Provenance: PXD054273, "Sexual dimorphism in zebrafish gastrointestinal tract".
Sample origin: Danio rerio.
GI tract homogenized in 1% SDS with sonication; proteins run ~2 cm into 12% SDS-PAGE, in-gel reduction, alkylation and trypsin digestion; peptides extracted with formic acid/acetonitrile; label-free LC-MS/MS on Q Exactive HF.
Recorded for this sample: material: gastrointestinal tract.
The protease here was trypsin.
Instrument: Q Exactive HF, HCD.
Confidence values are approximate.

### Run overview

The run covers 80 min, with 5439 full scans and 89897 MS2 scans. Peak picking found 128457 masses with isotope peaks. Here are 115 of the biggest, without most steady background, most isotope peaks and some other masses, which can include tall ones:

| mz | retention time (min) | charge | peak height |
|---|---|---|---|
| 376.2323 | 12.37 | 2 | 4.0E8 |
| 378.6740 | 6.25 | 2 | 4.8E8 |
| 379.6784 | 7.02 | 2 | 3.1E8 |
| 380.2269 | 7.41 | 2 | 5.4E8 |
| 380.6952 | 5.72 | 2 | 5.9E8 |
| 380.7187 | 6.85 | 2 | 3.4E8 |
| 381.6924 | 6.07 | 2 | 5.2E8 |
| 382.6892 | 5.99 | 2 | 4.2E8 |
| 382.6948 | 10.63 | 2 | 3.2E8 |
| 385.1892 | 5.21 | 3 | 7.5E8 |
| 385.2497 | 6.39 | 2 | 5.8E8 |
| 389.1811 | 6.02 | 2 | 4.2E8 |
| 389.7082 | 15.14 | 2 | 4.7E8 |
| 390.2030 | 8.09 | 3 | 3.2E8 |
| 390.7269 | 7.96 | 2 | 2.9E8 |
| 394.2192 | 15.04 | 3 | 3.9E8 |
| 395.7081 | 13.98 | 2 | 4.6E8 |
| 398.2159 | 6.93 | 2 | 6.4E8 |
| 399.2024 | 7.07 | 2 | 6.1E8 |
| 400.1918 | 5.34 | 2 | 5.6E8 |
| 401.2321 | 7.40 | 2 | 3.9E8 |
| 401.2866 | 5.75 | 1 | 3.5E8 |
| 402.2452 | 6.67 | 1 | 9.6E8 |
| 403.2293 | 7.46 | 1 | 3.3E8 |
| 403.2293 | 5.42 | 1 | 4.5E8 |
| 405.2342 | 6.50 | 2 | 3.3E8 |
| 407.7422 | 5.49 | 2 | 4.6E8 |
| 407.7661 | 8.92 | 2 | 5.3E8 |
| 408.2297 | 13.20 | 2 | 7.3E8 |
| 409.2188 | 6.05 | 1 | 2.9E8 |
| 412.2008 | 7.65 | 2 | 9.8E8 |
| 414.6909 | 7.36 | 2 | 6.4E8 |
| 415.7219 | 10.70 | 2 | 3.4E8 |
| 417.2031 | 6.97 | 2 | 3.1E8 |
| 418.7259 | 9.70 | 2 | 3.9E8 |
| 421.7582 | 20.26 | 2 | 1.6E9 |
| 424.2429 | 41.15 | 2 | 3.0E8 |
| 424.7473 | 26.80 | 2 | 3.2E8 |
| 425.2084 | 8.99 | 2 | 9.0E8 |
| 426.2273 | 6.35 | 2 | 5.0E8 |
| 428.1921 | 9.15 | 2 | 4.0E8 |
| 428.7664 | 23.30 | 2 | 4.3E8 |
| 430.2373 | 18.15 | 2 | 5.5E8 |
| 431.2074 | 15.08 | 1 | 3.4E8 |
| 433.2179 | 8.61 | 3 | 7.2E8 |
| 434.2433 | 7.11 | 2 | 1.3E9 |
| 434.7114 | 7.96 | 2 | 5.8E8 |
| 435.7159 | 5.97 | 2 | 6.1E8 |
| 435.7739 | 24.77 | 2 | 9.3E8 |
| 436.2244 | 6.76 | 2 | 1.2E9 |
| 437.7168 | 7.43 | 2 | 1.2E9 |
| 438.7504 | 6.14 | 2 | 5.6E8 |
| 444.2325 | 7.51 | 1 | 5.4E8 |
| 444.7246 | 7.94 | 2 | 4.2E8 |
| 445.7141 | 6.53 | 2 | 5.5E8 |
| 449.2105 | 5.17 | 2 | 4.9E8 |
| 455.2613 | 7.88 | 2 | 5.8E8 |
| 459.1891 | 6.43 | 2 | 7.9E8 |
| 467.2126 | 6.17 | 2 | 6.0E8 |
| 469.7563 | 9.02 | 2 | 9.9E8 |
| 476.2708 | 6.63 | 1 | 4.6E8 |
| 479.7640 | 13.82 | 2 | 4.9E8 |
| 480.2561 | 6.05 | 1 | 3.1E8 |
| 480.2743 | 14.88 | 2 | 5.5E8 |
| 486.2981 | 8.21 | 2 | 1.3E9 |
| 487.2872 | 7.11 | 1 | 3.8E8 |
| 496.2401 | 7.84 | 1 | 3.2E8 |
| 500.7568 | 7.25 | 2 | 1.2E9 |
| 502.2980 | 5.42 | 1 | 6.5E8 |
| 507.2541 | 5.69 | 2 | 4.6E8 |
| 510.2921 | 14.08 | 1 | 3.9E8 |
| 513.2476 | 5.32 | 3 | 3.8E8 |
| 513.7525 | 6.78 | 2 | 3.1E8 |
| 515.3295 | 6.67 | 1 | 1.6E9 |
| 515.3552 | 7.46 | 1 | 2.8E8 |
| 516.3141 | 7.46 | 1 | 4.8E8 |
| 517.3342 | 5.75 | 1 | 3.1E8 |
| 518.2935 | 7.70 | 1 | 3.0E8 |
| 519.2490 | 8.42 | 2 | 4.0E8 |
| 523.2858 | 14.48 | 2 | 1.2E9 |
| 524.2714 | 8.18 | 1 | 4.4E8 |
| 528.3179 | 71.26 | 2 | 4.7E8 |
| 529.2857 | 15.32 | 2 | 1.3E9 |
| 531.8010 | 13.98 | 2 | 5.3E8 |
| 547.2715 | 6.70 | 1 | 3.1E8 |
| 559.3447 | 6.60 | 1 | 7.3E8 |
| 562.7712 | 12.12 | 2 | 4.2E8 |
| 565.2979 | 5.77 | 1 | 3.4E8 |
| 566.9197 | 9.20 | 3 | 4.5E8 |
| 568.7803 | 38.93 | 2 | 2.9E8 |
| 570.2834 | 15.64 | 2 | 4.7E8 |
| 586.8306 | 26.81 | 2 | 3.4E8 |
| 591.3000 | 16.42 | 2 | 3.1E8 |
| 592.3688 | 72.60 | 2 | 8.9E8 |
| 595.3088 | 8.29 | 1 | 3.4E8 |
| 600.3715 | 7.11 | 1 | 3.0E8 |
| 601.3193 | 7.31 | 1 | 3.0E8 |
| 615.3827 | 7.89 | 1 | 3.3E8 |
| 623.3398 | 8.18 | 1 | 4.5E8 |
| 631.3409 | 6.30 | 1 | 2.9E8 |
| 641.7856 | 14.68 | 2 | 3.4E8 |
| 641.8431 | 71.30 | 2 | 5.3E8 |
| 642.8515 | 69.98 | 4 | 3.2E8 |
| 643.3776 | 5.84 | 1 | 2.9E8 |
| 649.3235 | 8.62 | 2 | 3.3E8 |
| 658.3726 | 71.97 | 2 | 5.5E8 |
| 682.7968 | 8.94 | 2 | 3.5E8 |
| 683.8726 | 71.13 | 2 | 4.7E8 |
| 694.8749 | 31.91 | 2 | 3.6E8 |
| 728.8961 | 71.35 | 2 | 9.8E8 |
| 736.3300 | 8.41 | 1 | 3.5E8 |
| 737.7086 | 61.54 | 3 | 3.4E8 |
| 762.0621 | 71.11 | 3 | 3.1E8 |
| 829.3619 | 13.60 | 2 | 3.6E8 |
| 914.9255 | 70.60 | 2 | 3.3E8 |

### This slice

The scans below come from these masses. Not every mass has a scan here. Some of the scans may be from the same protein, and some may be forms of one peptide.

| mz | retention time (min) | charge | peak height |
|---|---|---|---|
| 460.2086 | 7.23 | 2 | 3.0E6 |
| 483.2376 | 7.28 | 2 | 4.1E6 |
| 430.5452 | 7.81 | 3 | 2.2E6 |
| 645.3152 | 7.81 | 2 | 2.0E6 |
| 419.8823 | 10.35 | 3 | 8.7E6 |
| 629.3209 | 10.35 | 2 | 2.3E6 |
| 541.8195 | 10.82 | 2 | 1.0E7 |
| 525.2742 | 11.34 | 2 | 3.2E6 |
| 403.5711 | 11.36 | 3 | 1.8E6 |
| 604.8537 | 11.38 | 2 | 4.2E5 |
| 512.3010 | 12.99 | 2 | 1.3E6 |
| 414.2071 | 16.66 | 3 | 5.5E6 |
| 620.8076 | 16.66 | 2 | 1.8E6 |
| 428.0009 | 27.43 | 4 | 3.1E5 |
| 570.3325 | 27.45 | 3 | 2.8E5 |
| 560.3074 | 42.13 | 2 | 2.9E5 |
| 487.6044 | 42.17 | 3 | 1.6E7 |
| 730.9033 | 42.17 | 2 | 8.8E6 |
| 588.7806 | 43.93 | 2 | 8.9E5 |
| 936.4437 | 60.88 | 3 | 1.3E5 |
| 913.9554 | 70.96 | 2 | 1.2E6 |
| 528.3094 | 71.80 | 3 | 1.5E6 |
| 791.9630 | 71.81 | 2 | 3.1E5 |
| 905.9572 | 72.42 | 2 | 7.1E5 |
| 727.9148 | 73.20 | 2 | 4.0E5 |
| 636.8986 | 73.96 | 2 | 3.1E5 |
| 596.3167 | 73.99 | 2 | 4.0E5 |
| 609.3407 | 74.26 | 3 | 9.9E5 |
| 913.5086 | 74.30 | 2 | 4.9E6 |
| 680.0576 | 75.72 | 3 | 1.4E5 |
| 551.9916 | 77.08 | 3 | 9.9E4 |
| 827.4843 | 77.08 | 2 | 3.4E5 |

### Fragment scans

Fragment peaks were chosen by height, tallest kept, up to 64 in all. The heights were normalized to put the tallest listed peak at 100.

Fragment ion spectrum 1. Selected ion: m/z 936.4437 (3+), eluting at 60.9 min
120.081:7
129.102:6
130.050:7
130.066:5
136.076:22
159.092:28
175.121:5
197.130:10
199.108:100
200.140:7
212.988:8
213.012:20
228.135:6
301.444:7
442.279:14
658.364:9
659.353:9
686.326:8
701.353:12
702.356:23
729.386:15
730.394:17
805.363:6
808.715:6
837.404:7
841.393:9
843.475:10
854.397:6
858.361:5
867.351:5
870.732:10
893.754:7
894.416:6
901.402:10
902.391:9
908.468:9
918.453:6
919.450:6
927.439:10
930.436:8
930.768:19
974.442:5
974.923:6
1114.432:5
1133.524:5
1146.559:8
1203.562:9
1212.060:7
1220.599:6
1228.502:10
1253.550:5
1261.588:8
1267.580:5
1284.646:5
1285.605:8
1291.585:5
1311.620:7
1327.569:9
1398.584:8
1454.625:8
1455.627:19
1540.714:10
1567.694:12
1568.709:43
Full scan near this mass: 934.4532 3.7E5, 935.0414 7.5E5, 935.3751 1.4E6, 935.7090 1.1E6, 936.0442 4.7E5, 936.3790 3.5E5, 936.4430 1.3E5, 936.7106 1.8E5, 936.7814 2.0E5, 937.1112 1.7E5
Sequences that fit: unassigned

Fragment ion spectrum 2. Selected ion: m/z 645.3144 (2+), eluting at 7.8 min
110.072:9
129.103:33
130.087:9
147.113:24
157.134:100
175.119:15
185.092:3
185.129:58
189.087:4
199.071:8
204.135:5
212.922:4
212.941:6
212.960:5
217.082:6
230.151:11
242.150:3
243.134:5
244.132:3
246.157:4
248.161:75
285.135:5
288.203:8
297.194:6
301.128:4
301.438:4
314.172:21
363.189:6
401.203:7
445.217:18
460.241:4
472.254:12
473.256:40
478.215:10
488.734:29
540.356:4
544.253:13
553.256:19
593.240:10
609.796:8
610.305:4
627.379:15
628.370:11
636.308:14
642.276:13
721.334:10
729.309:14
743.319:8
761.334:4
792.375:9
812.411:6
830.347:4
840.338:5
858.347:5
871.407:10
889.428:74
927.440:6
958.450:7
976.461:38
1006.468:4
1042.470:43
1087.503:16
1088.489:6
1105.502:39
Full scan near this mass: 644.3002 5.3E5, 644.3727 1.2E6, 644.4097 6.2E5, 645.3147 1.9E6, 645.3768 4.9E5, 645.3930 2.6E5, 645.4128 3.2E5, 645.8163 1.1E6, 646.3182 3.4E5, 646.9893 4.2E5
Sequences that fit:
* AIESPAKDDDTK (99%)
Protein: Receptor expression-enhancing protein 5 (reep5, Q6PBX9)
Labelled peaks: 129.103 (y1-H2O); 130.087 (y1-NH3); 147.113 (y1); 157.134 (a2); 185.092 (int(SP)); 185.129 (b2); 189.087 (int(ES-CO)); 199.071 (int(ES-H2O)); 217.082 (int(ES)); 230.151 (y2-H2O); 243.134 (int(IE)); 244.132 (int(KD)); 248.161 (y2); 297.194 (int(PAK)); 314.172 (b3); 363.189 (y3); 401.203 (b4); 445.217 (y8 2+); 478.215 (y4); 488.734 (y9 2+); 544.253 (y10-H2O 2+); 553.256 (y10 2+); 593.240 (y5); 609.796 (y11 2+); 636.308 (parent-H2O 2+); 642.276 (int(PAKDDD)); 721.334 (y6); 792.375 (y7); 812.411 (b8); 889.428 (y8); 927.440 (b9); 958.450 (y9-H2O); 976.461 (y9); 1042.470 (b10); 1105.502 (y10)

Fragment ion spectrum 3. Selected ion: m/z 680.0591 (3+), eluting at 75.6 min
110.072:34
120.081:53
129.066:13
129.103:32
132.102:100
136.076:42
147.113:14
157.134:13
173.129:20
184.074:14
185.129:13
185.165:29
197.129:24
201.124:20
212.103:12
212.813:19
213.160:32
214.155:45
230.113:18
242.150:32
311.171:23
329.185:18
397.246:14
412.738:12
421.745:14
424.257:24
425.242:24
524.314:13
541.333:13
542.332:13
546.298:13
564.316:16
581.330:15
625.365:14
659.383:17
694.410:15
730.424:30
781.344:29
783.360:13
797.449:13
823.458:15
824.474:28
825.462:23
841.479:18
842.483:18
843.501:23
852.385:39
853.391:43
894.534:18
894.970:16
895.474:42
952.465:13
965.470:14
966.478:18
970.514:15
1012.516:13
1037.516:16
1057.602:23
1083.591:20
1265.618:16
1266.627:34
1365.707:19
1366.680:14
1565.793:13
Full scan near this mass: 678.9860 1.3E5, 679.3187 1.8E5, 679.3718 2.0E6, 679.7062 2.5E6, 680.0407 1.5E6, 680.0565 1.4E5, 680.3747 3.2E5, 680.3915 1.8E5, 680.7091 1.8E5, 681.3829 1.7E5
Sequences that fit:
* VLVTGAAGQIAYSLLYSIAK (90%)
Protein: Malate dehydrogenase (mdh1aa, A0A8M1P861)
Labelled peaks: 129.103 (y1-H2O); 136.076 (imm Y); 147.113 (y1); 185.165 (a2); 201.124 (y2-NH3); 213.160 (b2); 541.333 (b6); 581.330 (y5); 694.410 (y6); 797.449 (b9); 894.534 (y8); 1057.602 (y9)

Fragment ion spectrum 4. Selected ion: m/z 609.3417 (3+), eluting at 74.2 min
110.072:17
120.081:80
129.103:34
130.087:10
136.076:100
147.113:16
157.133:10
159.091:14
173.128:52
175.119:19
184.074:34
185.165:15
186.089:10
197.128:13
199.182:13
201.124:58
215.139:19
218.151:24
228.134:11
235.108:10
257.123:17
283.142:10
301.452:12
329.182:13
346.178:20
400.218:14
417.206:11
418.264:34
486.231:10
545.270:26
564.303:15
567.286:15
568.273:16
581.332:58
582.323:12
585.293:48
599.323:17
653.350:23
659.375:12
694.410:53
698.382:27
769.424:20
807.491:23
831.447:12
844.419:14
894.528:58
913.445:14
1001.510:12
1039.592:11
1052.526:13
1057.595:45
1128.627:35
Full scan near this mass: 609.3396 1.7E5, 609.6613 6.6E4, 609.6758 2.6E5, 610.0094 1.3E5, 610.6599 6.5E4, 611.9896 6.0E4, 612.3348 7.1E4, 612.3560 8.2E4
Compared with scan 3, the neutral mass is about 212.15 Da lighter. Recurring here: that scan's y1, y5, y6, y8 and y9. Shifted by that mass: that scan's b6 to 329.182 (b4 here), b9 to 585.293 (b7 here).
Sequences that fit:
* VTGAAGQIAYSLLYSIAK (99%)
Protein: Malate dehydrogenase (mdh1aa, A0A8M1P861)
Labelled peaks: 129.103 (y1-H2O); 130.087 (y1-NH3); 136.076 (imm Y); 147.113 (y1); 173.128 (a2); 186.089 (int(GQ)); 201.124 (b2); 218.151 (y2); 235.108 (int(AY)); 257.123 (int(AGQ)); 329.182 (b4); 400.218 (b5); 418.264 (y4); 564.303 (y5-NH3); 567.286 (b7-H2O); 568.273 (b7-NH3); 581.332 (y5); 585.293 (b7); 694.410 (y6); 698.382 (b8); 769.424 (b9); 807.491 (y7); 894.528 (y8); 1001.510 (b11-H2O); 1039.592 (y9-H2O); 1057.595 (y9); 1128.627 (y10)

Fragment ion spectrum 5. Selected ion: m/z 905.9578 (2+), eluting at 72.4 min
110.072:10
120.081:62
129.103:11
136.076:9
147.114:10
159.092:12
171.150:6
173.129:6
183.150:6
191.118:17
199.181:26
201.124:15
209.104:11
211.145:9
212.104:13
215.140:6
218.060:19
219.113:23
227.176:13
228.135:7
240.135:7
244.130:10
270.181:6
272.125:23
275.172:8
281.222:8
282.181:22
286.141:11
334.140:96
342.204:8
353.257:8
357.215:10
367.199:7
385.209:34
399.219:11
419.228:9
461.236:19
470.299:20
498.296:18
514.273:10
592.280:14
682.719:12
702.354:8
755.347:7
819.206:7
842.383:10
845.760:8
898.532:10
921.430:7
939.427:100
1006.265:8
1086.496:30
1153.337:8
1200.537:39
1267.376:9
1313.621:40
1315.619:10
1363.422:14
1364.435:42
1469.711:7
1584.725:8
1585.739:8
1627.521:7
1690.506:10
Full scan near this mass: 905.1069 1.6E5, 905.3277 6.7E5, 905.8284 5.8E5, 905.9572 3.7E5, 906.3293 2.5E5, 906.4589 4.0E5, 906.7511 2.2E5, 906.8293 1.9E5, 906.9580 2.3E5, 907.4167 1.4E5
Sequences that fit:
* ILDGVLNFPSYMGEGAK (99%)
Protein: cGMP-dependent protein kinase 1 isoform X1 (prkg3, A0AC58I722)
Labelled peaks: 120.081 (imm F); 129.103 (y1-H2O); 136.076 (imm Y); 147.114 (y1); 199.181 (a2); 201.124 (y2-NH3); 227.176 (b2); 228.135 (int(LN)); 270.181 (int(GVL)); 272.125 (int(DGV)); 275.172 (y3); 286.141 (int(LDG)); 342.204 (b3); 385.209 (int(LDGV)); 399.219 (b4); 461.236 (y5); 470.299 (a5); 498.296 (b5); 592.280 (y6); 755.347 (y7); 842.383 (y8); 939.427 (y9); 1086.496 (y10); 1200.537 (y11); 1313.621 (y12); 1469.711 (y14); 1584.725 (y15); 1585.739 (y15 isotope)

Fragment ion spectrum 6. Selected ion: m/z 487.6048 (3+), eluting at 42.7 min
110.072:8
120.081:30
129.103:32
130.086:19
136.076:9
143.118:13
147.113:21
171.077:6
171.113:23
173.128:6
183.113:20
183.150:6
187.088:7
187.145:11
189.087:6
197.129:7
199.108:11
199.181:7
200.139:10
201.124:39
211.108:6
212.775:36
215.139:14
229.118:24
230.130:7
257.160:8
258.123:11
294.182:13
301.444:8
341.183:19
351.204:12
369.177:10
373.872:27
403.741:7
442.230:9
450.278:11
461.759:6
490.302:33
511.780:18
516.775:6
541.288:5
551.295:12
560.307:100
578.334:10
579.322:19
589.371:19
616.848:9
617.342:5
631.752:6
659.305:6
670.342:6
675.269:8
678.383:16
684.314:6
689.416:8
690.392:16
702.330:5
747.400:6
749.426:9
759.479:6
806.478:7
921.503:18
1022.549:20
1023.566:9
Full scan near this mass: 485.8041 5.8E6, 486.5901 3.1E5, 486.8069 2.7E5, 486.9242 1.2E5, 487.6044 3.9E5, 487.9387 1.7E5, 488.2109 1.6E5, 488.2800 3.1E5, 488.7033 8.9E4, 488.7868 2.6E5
Sequences that fit:
* EVIPTDKVEVGFK (99%)
Protein: Malate dehydrogenase (mdh1aa, A0A8M1P861)
Labelled peaks: 120.081 (imm F); 129.103 (y1-H2O); 130.086 (y1-NH3); 147.113 (y1); 171.113 (int(PT-CO)); 199.108 (int(PT)); 201.124 (a2); 211.108 (b2-H2O); 229.118 (b2); 294.182 (y2); 351.204 (y3); 373.872 (y10 3+); 403.741 (y7 2+); 442.230 (int(PTDK)); 450.278 (y4); 511.780 (y9 2+); 551.295 (y10-H2O 2+); 560.307 (y10 2+); 579.322 (y5); 616.848 (y11 2+); 670.342 (int(PTDKVE)); 678.383 (y6); 806.478 (y7); 921.503 (y8); 1022.549 (y9)

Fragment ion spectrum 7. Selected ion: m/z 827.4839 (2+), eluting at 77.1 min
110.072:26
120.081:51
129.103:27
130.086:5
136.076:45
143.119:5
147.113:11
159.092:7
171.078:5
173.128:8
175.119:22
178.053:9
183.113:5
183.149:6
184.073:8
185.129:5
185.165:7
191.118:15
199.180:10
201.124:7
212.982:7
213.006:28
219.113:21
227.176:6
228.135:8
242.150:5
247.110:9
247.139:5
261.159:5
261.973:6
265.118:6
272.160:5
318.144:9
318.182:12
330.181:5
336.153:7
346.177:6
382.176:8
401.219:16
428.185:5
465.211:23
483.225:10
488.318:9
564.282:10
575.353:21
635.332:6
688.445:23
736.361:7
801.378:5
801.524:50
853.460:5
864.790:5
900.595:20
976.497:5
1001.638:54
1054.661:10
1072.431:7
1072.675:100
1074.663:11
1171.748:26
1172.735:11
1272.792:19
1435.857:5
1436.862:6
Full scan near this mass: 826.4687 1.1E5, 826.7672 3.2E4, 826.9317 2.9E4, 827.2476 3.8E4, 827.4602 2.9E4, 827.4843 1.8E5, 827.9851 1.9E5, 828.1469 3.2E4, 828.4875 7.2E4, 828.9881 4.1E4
Sequences that fit:
* FAYTVATVLLSTLVR (99%)
Protein: Cytochrome P450 20A1 (cyp20a1, F1QHW0)
Labelled peaks: 120.081 (imm F); 136.076 (imm Y); 173.128 (int(TV-CO)); 175.119 (y1); 183.113 (int(TV-H2O)); 191.118 (a2); 199.180 (int(LL-CO)); 201.124 (int(TV)); 219.113 (b2); 227.176 (int(LL)); 247.110 (int(YT-H2O)); 265.118 (int(YT)); 272.160 (int(TVA)); 382.176 (b3); 465.211 (b4-H2O); 483.225 (b4); 488.318 (y4); 564.282 (b5-H2O); 575.353 (y5); 801.524 (y7); 900.595 (y8); 1001.638 (y9); 1054.661 (y10-H2O); 1072.675 (y10); 1171.748 (y11); 1272.792 (y12); 1435.857 (y13); 1436.862 (y13 isotope)

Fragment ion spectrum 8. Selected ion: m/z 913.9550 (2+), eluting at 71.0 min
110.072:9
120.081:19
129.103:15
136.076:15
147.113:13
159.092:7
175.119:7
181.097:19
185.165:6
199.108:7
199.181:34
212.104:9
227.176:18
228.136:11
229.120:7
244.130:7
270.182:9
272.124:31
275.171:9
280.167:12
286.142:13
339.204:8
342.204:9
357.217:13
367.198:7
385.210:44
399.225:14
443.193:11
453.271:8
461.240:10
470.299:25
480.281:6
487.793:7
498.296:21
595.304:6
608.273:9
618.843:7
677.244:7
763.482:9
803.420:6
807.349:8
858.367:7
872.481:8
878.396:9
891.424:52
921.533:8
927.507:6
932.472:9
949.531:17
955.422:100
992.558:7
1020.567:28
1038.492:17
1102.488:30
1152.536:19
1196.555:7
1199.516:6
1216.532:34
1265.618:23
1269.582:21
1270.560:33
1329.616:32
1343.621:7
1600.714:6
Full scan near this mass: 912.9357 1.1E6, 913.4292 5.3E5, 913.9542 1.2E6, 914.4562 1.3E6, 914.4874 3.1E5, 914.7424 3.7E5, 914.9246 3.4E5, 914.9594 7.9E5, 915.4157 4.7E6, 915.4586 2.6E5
Against scan 5, the neutral mass is about 15.99 Da heavier. Recurring here: scan 5's b2, b3, b4, b5, y1, y3 and y5. Shifted by that mass: scan 5's y6 to 608.273, y8 to 858.367, y9 to 955.422, y10 to 1102.488, y11 to 1216.532.
Sequences that fit:
* ILDGVLNFPSYM[+15.9949]GEGAK (99%)
Protein: cGMP-dependent protein kinase 1 isoform X1 (prkg3, A0AC58I722)
Labelled peaks: 120.081 (imm F); 129.103 (y1-H2O); 136.076 (imm Y); 147.113 (y1); 199.181 (a2); 227.176 (b2); 228.136 (int(LN)); 229.120 (int(LD)); 270.182 (int(GVL)); 272.124 (int(DGV)); 275.171 (y3); 286.142 (int(LDG)); 342.204 (b3); 385.210 (int(LDGV)); 399.225 (b4); 461.240 (y5); 470.299 (a5); 480.281 (b5-H2O); 498.296 (b5); 608.273 (y6); 858.367 (y8); 872.481 (b8); 891.424 (y9-CH4SO); 955.422 (y9); 1038.492 (y10-CH4SO); 1102.488 (y10); 1152.536 (y11-CH4SO); 1199.516 (y11-NH3); 1216.532 (y11); 1265.618 (y12-CH4SO); 1329.616 (y12)

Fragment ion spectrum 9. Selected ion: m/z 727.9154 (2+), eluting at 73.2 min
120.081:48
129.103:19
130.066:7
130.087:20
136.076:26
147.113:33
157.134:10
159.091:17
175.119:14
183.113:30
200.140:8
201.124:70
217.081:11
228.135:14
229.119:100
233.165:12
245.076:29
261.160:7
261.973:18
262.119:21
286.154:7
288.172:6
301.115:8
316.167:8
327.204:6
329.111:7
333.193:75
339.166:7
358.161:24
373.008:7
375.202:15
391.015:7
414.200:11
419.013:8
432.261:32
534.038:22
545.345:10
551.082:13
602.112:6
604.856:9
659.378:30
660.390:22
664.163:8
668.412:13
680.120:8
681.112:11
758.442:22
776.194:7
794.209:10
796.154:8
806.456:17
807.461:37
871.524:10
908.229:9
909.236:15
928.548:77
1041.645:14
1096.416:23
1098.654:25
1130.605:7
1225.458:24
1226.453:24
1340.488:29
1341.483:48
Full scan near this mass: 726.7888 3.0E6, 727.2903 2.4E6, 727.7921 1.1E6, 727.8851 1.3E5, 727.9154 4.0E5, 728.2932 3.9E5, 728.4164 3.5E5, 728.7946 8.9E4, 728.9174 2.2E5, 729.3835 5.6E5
Sequences that fit:
* LDQGIGLVLEELR (99%)
Protein: N-sulfoglucosamine sulfohydrolase (sulfamidase) (sgsh, B0V3V9)
Labelled peaks: 175.119 (y1); 201.124 (a2); 228.135 (int(GIG)); 229.119 (b2); 301.115 (int(DQG)); 339.166 (b3-H2O); 414.200 (b4); 604.856 (y11-H2O 2+); 659.378 (y5); 758.442 (y6); 871.524 (y7); 928.548 (y8); 1098.654 (y10)

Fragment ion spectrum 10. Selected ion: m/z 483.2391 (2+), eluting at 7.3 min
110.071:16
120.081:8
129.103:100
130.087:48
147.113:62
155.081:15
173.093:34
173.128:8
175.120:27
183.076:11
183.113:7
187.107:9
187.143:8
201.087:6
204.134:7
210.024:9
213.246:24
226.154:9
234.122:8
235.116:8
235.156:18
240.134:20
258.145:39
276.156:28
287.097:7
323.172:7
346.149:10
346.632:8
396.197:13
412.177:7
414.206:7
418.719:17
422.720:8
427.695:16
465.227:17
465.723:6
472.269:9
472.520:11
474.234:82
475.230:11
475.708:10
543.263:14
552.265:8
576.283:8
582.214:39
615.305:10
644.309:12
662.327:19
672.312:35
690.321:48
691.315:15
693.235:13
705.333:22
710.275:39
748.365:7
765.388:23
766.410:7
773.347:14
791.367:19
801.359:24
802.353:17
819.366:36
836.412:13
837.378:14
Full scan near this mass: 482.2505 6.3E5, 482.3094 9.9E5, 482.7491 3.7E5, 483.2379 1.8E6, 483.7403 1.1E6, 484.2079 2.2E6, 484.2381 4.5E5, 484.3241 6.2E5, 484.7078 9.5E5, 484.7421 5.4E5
Sequences that fit:
* EAGRFEEK (99%)
Protein: cGMP-dependent protein kinase 1 isoform X1 (prkg3, A0AC58I722)
Labelled peaks: 120.081 (imm F); 129.103 (y1-H2O); 130.087 (y1-NH3); 147.113 (y1); 173.093 (a2); 183.076 (b2-H2O); 201.087 (b2); 258.145 (y2-H2O); 276.156 (y2); 396.197 (b4-H2O); 414.206 (b4); 418.719 (y7 2+); 474.234 (parent-H2O 2+); 543.263 (b5-H2O); 552.265 (y4); 662.327 (a6); 672.312 (b6-H2O); 690.321 (b6); 748.365 (y6-NH3); 765.388 (y6); 791.367 (a7); 801.359 (b7-H2O); 819.366 (b7); 836.412 (y7)

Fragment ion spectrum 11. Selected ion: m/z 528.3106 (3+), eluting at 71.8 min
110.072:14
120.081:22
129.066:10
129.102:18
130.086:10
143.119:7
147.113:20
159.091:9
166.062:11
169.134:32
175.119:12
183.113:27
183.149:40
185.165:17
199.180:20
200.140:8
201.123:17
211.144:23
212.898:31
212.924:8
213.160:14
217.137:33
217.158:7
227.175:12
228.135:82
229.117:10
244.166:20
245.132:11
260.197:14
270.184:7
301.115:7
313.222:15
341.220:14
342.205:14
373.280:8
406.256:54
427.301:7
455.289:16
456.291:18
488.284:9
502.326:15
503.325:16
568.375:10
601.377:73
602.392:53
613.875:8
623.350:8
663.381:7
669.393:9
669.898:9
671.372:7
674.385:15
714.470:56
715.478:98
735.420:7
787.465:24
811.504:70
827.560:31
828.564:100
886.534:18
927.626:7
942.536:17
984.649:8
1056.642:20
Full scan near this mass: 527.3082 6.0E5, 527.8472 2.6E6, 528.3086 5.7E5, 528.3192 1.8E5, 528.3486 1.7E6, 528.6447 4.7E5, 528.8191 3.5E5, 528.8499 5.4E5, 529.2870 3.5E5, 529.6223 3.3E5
Relative to scan 9, the neutral mass is about 128.09 Da heavier. The peaks in common include scan 9's b2. Moved by the same mass: that scan's y5 to 787.465 (y6 here), y6 to 886.534 (y7 here), y8 to 1056.642 (y9 here).
Sequences that fit:
* LDQGIGLVLEELRK (90%)
Protein: N-sulfoglucosamine sulfohydrolase (sulfamidase) (sgsh, B0V3V9)
Labelled peaks: 129.102 (y1-H2O); 130.086 (y1-NH3); 147.113 (y1); 200.140 (y3-NH3 2+); 201.123 (a2); 229.117 (b2); 613.875 (y11 2+); 669.393 (y12-NH3 2+); 669.898 (y12-NH3 2+ isotope); 674.385 (y5); 735.420 (y13 2+); 787.465 (y6); 886.534 (y7); 1056.642 (y9)
Probably mixed in: AGVLLVEILK/2 at m/z 527.85, with 129.066 (b2); 228.135 (b3); 260.197 (y2); 341.220 (b4); 373.280 (y3); 502.326 (y4); 827.560 (y7)

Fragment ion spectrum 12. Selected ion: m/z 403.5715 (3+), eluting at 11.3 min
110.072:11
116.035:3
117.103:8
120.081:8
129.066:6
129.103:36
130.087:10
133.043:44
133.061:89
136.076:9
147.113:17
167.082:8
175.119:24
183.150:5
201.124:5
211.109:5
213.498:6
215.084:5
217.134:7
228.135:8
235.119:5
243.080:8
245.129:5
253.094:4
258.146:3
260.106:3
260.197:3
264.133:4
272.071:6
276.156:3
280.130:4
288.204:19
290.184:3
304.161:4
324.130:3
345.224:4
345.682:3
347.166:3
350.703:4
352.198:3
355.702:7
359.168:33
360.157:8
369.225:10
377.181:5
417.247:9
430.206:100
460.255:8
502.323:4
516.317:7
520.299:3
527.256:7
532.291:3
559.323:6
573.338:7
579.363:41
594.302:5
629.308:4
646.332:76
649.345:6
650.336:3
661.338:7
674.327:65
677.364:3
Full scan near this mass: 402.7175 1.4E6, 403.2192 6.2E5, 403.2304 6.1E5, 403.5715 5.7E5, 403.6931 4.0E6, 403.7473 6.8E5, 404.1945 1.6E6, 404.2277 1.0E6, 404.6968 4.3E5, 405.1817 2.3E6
Sequences that fit:
* KQEAHILLEK (90%)
Protein: cGMP-dependent protein kinase 1 isoform X1 (prkg3, A0AC58I722)
Labelled peaks: 110.072 (imm H); 129.103 (y1-H2O); 130.087 (y1-NH3); 147.113 (y1); 258.146 (y2-H2O); 276.156 (y2); 345.682 (b6-NH3 2+); 502.323 (y4); 532.291 (y9-NH3 2+); 594.302 (b5)

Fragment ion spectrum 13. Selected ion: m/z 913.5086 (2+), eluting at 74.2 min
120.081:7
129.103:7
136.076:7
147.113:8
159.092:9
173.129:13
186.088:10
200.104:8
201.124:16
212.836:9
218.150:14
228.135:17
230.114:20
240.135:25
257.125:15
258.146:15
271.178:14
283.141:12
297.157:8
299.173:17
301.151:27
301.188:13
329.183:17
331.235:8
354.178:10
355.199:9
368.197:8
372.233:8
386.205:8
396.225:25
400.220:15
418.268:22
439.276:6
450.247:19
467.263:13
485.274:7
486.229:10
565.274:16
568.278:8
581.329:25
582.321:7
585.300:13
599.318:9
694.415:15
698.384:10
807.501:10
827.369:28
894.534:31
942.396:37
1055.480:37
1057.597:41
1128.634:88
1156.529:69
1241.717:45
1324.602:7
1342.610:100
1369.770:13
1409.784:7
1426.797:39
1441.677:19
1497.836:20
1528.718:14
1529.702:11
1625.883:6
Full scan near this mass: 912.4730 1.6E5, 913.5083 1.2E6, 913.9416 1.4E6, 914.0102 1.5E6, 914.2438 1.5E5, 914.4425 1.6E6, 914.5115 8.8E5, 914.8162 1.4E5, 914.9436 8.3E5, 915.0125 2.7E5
The same neutral mass as scan 4, in a different charge state and at about the same time. Recurring here: scan 4's y2, y4, y5, y6, y7, y8, y9 and y10.
Sequences that fit:
* VTGAAGQIAYSLLYSIAK (99%)
Protein: Malate dehydrogenase (mdh1aa, A0A8M1P861)
Labelled peaks: 129.103 (y1-H2O); 136.076 (imm Y); 147.113 (y1); 173.129 (a2); 186.088 (int(GQ)); 200.104 (int(GAA)); 201.124 (b2); 218.150 (y2); 230.114 (int(TGA)); 240.135 (b3-H2O); 257.125 (int(AGQ)); 258.146 (b3); 299.173 (int(GQI)); 301.151 (int(TGAA)); 301.188 (a4); 329.183 (b4); 331.235 (y3); 400.220 (b5); 418.268 (y4); 568.278 (b7-NH3); 581.329 (y5); 585.300 (b7); 694.415 (y6); 698.384 (b8); 807.501 (y7); 894.534 (y8); 1057.597 (y9); 1128.634 (y10); 1241.717 (y11); 1369.770 (y12); 1426.797 (y13); 1497.836 (y14); 1625.883 (y16)

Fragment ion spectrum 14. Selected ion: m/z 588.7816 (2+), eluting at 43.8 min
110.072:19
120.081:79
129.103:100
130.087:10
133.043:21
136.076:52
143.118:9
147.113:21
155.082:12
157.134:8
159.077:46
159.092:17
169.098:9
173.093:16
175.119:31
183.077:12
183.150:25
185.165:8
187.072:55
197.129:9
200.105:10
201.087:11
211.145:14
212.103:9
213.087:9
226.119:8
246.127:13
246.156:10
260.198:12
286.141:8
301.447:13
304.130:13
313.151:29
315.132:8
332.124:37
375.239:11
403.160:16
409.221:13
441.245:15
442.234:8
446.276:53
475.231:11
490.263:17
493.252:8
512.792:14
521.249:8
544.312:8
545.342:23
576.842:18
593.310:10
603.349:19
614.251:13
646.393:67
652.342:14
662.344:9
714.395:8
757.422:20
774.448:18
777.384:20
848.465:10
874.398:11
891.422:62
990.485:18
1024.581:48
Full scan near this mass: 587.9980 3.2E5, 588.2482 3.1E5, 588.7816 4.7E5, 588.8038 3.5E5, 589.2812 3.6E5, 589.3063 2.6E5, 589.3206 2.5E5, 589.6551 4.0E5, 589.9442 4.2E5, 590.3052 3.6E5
Sequences that fit:
* DAVNDESWLK (99%)
Protein: Malate dehydrogenase (mdh1aa, A0A8M1P861)
Labelled peaks: 129.103 (y1-H2O); 130.087 (y1-NH3); 147.113 (y1); 159.077 (a2); 159.092 (imm W); 187.072 (b2); 260.198 (y2); 286.141 (b3); 403.160 (int(ESW)); 446.276 (y3); 662.344 (y5); 777.384 (y6); 874.398 (y7-NH3); 891.422 (y7); 990.485 (y8)

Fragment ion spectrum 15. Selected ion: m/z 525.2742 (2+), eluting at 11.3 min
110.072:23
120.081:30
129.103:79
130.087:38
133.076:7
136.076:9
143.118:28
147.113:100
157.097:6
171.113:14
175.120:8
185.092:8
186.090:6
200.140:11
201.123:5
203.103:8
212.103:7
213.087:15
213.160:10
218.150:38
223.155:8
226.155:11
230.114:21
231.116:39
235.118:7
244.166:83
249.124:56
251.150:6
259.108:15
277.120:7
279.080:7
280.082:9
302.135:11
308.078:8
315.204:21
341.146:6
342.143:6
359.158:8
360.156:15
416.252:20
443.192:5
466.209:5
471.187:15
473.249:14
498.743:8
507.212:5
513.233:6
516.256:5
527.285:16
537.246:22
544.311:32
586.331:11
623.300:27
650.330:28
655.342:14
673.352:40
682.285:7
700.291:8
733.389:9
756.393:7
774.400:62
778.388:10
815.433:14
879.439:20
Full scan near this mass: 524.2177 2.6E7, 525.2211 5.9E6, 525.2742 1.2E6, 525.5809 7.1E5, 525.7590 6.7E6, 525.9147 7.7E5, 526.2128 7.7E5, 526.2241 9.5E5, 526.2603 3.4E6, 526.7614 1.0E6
Sequences that fit:
* AVTQLAM[+15.9949]GSR (99%)
Protein: Cytochrome P450 20A1 (cyp20a1, F1QHW0)
Labelled peaks: 143.118 (a2); 171.113 (b2); 175.120 (y1); 244.166 (a3); 466.209 (y4); 473.249 (y5-CH4SO); 537.246 (y5); 586.331 (y6-CH4SO); 650.330 (y6); 778.388 (y7); 815.433 (y8-CH4SO); 879.439 (y8)

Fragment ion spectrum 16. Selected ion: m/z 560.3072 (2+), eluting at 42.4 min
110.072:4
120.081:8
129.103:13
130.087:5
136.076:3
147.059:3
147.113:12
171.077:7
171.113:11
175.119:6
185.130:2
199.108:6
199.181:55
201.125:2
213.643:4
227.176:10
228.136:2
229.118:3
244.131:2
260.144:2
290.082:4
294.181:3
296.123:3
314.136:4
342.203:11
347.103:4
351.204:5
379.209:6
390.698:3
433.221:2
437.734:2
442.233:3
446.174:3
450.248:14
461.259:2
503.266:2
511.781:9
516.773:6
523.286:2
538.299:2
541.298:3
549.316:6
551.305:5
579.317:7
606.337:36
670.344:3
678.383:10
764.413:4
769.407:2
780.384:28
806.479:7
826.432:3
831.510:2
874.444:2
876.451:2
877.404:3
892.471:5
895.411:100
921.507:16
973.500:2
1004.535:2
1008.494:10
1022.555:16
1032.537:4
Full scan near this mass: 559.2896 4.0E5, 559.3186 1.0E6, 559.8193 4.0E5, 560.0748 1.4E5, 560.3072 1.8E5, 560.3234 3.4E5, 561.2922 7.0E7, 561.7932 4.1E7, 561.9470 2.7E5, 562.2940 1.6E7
Against scan 6, this peptide measures about 341.19 Da lighter. The two peak together, so the shorter may have broken off the longer in the ion source. The peaks in common include scan 6's y2, y3, y5, y6, y7, y8, y9 and y9 2+.
Sequences that fit:
* PTDKVEVGFK (99%)
Protein: Malate dehydrogenase (mdh1aa, A0A8M1P861)
Labelled peaks: 120.081 (imm F); 129.103 (y1-H2O); 130.087 (y1-NH3); 147.113 (y1); 171.113 (a2); 199.108 (b2); 294.181 (y2); 296.123 (b3-H2O); 314.136 (b3); 351.204 (y3); 442.233 (b4); 461.259 (y8 2+); 503.266 (y9-NH3 2+); 511.781 (y9 2+); 523.286 (b5-H2O); 541.298 (b5); 551.305 (parent-H2O 2+); 579.317 (y5); 670.344 (b6); 678.383 (y6); 769.407 (b7); 806.479 (y7); 826.432 (b8); 921.507 (y8); 973.500 (b9); 1004.535 (y9-H2O); 1022.555 (y9)

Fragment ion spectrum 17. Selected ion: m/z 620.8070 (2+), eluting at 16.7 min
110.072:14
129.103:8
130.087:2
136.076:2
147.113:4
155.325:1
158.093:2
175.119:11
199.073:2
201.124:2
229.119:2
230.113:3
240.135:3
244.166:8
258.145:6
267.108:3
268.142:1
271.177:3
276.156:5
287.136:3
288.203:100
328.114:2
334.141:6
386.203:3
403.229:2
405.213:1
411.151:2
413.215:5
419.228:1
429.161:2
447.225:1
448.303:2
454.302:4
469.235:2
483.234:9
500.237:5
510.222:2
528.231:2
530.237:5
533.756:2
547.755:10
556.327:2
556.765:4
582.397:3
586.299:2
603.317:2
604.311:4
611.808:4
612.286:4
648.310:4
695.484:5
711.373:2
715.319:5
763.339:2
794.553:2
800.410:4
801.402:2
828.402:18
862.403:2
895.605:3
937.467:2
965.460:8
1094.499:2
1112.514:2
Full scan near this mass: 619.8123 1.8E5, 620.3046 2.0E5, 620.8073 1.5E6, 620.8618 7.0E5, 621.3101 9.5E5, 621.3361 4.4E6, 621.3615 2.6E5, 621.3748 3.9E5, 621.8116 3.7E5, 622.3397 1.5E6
Sequences that fit:
* [-17.0265]-QRFDNALHEK (99%)
Protein: Receptor expression-enhancing protein 5 (reep5, Q6PBX9)
Labelled peaks: 110.072 (imm H); 129.103 (y1-H2O); 130.087 (y1-NH3); 147.113 (y1); 258.145 (y2-H2O); 268.142 (b2); 276.156 (y2); 413.215 (y3); 483.234 (b8 2+); 530.237 (b4); 547.755 (b9 2+); 611.808 (parent-H2O 2+); 711.373 (y6); 715.319 (b6); 800.410 (a7); 828.402 (b7); 937.467 (a8); 965.460 (b8); 1094.499 (b9)
Probably mixed in: ESETVLKPLPK/2 at m/z 620.86, with 244.166 (y2); 454.302 (y4); 582.397 (y5); 695.484 (y6); 794.553 (y7); 895.605 (y8)

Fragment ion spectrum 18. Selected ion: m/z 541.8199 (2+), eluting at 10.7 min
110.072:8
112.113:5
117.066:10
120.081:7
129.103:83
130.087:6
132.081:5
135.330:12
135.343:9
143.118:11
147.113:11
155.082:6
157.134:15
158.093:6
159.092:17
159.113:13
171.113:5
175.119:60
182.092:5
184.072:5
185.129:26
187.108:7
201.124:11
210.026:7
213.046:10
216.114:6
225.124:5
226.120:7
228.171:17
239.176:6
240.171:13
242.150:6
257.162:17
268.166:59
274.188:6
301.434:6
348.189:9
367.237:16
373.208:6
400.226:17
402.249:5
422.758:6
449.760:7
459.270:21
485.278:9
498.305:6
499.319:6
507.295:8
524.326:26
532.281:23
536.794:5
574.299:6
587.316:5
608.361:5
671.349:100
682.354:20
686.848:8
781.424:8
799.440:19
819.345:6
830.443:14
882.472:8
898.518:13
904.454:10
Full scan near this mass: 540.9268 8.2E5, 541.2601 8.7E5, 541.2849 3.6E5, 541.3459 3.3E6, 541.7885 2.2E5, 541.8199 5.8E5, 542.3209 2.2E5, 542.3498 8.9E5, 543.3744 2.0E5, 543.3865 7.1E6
Sequences that fit:
* IAVKPDGVQR (95%)
Protein: Nucleoside diphosphate kinase (nme2b.1, A0AB13A7B3)
Labelled peaks: 157.134 (a2); 158.093 (y1-NH3); 175.119 (y1); 185.129 (b2); 400.226 (y7 2+); 402.249 (y3); 449.760 (y8 2+); 459.270 (y4); 485.278 (y9 2+); 574.299 (y5); 671.349 (y6); 781.424 (y7-H2O); 799.440 (y7); 898.518 (y8)

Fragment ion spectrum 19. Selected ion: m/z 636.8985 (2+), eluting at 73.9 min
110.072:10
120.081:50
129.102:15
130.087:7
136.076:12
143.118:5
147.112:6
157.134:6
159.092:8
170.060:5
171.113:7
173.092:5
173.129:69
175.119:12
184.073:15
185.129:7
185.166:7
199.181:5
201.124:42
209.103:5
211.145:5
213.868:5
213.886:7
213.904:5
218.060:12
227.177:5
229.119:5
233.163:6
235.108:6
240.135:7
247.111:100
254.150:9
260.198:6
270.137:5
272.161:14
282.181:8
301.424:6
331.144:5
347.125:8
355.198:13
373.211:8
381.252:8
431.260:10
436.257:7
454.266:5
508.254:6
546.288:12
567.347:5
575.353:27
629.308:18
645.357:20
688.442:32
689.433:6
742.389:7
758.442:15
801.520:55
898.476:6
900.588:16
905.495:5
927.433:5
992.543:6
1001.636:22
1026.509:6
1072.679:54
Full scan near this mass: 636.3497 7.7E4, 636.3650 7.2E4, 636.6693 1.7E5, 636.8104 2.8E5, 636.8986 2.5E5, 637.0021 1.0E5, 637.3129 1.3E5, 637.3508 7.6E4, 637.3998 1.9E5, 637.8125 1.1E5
Relative to scan 7, the neutral mass is about 381.17 Da lighter. The peaks in common include that scan's y1, y5, y7, y8, y9 and y10.
Sequences that fit:
* TVATVLLSTLVR (99%)
Protein: Cytochrome P450 20A1 (cyp20a1, F1QHW0)
Labelled peaks: 143.118 (int(VA-CO)); 171.113 (int(VA)); 173.092 (int(AT)); 173.129 (a2); 175.119 (y1); 199.181 (int(LL-CO)); 201.124 (b2); 227.177 (int(LL)); 254.150 (b3-H2O); 272.161 (b3); 355.198 (b4-H2O); 373.211 (b4); 454.266 (b5-H2O); 567.347 (b6-H2O); 575.353 (y5); 688.442 (y6); 801.520 (y7); 900.588 (y8); 1001.636 (y9); 1072.679 (y10)

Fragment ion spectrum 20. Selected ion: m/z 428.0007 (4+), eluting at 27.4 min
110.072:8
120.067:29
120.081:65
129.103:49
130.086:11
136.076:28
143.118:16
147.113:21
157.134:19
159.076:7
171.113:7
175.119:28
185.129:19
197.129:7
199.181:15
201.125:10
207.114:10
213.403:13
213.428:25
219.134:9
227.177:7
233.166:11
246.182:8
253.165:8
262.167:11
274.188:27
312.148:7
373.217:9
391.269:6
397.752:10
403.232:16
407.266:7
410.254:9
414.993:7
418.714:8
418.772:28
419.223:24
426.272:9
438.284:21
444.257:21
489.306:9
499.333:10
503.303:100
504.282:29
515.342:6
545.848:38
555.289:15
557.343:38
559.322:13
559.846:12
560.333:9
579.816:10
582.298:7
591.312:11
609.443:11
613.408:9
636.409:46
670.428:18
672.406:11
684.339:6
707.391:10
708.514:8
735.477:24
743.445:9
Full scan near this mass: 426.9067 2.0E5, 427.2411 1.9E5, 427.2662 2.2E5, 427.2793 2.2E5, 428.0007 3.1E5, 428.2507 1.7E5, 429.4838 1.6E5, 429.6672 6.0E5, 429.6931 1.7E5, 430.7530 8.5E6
Sequences that fit:
* LRPALSRPNLSTEVR (99%)
Protein: Choline dehydrogenase (chdh, E7EY13)
Labelled peaks: 175.119 (y1); 253.165 (b2-NH3); 274.188 (y2); 397.752 (b7 2+); 403.232 (y3); 438.284 (b4); 503.303 (b9 2+); 504.282 (y4); 559.846 (b10 2+); 579.816 (y10 2+); 591.312 (y5)

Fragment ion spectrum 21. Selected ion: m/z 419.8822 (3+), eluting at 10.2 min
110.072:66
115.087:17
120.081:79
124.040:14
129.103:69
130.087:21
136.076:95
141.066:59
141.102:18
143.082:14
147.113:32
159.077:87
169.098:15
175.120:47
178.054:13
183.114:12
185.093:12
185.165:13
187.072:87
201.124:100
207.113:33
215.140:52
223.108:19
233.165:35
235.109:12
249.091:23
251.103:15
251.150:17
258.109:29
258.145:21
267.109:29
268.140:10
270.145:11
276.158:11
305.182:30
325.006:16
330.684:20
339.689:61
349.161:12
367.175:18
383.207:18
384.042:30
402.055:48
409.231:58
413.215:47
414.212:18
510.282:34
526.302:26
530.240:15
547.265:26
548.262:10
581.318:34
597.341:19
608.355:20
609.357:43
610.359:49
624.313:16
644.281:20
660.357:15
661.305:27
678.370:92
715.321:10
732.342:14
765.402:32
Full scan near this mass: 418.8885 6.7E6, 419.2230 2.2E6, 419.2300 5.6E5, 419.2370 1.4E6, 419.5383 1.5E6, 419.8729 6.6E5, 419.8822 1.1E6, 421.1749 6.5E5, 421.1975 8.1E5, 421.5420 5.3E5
Against scan 17, the neutral mass is about 17.03 Da heavier. The peaks in common include scan 17's y1, y2 and y3. Shifted by that mass: scan 17's b4 to 547.265, b6 to 732.342.
Sequences that fit:
* QRFDNALHEK (99%)
Protein: Receptor expression-enhancing protein 5 (reep5, Q6PBX9)
Labelled peaks: 110.072 (imm H); 120.081 (imm F); 129.103 (y1-H2O); 130.087 (y1-NH3); 147.113 (y1); 207.113 (y3 2+); 258.145 (y2-H2O); 268.140 (b2-NH3); 276.158 (y2); 413.215 (y3); 414.212 (parent-NH3 3+); 526.302 (y4); 530.240 (b4-NH3); 547.265 (b4); 597.341 (y5); 644.281 (b5-NH3); 661.305 (b5); 715.321 (b6-NH3); 732.342 (b6)

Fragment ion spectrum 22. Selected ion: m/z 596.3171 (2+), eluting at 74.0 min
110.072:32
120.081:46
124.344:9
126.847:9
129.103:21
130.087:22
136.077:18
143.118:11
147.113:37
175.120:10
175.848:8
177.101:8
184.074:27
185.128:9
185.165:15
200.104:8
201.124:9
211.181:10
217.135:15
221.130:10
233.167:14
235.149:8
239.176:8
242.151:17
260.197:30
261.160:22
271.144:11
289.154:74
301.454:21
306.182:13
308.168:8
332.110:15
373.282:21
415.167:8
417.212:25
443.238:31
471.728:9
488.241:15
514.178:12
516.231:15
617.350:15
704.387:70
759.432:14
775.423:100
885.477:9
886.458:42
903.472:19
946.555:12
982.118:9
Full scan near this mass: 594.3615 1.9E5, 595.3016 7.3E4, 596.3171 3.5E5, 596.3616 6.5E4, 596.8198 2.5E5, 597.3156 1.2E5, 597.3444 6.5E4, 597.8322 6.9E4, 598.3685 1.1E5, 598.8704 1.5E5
Sequences that fit:
* [+27.9949]-FLQASEDLLK (85%)
Protein: a variant or close relative of Nucleoside diphosphate kinase (nme2b.1, A0AB13A7B3)
Labelled peaks: 120.081 (imm F); 129.103 (y1-H2O); 130.087 (y1-NH3); 147.113 (y1); 200.104 (int(QA)); 242.151 (int(LQ)); 260.197 (y2); 261.160 (a2); 271.144 (b2-H2O); 289.154 (b2); 332.110 (int(SED)); 373.282 (y3); 417.212 (b3); 443.238 (y8-H2O 2+); 488.241 (b4); 617.350 (y5); 704.387 (y6); 775.423 (y7); 885.477 (y8-H2O); 886.458 (y8-NH3); 903.472 (y8)

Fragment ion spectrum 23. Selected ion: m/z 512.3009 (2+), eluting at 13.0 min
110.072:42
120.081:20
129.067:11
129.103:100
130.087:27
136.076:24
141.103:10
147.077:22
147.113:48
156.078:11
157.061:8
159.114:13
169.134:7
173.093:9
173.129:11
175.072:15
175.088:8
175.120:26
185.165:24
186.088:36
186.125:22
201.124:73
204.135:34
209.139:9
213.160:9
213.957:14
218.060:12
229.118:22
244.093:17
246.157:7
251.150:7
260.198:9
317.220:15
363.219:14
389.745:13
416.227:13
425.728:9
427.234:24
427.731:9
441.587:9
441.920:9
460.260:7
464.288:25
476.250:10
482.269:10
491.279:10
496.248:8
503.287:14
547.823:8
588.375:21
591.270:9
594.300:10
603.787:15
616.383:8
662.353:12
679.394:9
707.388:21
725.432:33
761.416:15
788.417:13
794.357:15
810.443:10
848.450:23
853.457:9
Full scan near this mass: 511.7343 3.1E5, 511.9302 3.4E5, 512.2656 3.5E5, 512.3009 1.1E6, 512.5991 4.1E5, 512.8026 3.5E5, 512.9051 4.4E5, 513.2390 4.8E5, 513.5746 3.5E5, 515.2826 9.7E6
Sequences that fit:
* ANIHTGIIGK (99%)
Protein: N-sulfoglucosamine sulfohydrolase (sulfamidase) (sgsh, B0V3V9)
Labelled peaks: 110.072 (imm H); 129.103 (y1-H2O); 130.087 (y1-NH3); 147.113 (y1); 186.088 (b2); 186.125 (y2-H2O); 204.135 (y2); 317.220 (y3); 363.219 (y7 2+); 588.375 (y6); 594.300 (b6); 679.394 (a7); 707.388 (b7); 725.432 (y7)

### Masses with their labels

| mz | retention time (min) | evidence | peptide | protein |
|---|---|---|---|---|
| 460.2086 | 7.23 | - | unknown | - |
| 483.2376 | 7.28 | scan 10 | EAGRFEEK | prkg3 |
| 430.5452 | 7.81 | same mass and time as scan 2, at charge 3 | AIESPAKDDDTK | reep5 |
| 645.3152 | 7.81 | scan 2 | AIESPAKDDDTK | reep5 |
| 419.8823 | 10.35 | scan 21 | QRFDNALHEK | reep5 |
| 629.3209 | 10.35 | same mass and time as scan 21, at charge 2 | QRFDNALHEK | reep5 |
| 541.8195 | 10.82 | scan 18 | IAVKPDGVQR | nme2b.1 |
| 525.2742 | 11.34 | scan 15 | AVTQLAM[+15.9949]GSR | cyp20a1 |
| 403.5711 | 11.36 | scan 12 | KQEAHILLEK | prkg3 |
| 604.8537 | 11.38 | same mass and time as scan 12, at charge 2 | KQEAHILLEK | prkg3 |
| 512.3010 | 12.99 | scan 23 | ANIHTGIIGK | sgsh |
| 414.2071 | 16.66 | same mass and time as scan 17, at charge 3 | [-17.0265]-QRFDNALHEK | reep5 |
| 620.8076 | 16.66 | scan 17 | [-17.0265]-QRFDNALHEK | reep5 |
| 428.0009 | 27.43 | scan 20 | LRPALSRPNLSTEVR | chdh |
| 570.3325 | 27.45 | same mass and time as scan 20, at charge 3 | LRPALSRPNLSTEVR | chdh |
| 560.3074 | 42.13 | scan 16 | PTDKVEVGFK | mdh1aa |
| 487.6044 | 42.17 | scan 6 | EVIPTDKVEVGFK | mdh1aa |
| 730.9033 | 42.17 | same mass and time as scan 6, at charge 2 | EVIPTDKVEVGFK | mdh1aa |
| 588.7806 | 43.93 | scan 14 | DAVNDESWLK | mdh1aa |
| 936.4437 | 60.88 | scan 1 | unknown | - |
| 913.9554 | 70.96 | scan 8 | ILDGVLNFPSYM[+15.9949]GEGAK | prkg3 |
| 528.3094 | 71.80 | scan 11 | LDQGIGLVLEELRK | sgsh |
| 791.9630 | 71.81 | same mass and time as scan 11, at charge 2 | LDQGIGLVLEELRK | sgsh |
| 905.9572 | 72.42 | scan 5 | ILDGVLNFPSYMGEGAK | prkg3 |
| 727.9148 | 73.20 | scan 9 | LDQGIGLVLEELR | sgsh |
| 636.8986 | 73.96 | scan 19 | TVATVLLSTLVR | cyp20a1 |
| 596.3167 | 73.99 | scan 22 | [+27.9949]-FLQASEDLLK | a variant or close relative of nme2b.1 |
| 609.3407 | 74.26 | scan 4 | VTGAAGQIAYSLLYSIAK | mdh1aa |
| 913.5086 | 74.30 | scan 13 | VTGAAGQIAYSLLYSIAK | mdh1aa |
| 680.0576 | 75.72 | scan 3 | VLVTGAAGQIAYSLLYSIAK | mdh1aa |
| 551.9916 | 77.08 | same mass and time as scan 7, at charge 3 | FAYTVATVLLSTLVR | cyp20a1 |
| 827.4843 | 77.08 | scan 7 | FAYTVATVLLSTLVR | cyp20a1 |

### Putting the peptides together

- Scans 2, 17 and 21: 2 peptides of Receptor expression-enhancing protein 5 (reep5, Q6PBX9). These scans cover residues 7-16 and 74-85 of its 189 residues.
- Scans 3, 4, 6, 13, 14 and 16: 5 peptides of Malate dehydrogenase (mdh1aa, A0A8M1P861). These scans cover residues 7-26, 67-79 and 211-220 of its 354 residues.
- Scans 5, 8, 10 and 12: 3 peptides of cGMP-dependent protein kinase 1 isoform X1 (prkg3, A0AC58I722). These scans cover residues 471-480, 522-529 and 640-656 of its 738 residues.
- Scans 7, 15 and 19: 3 peptides of Cytochrome P450 20A1 (cyp20a1, F1QHW0). These scans cover residues 176-185 and 415-429 of its 463 residues.
- Scans 9, 11 and 23: 3 peptides of N-sulfoglucosamine sulfohydrolase (sulfamidase) (sgsh, B0V3V9). These scans cover residues 115-124 and 255-268 of its 511 residues.
- Scans 18 and 22: 2 peptides of Nucleoside diphosphate kinase (nme2b.1, A0AB13A7B3) or of its close relatives.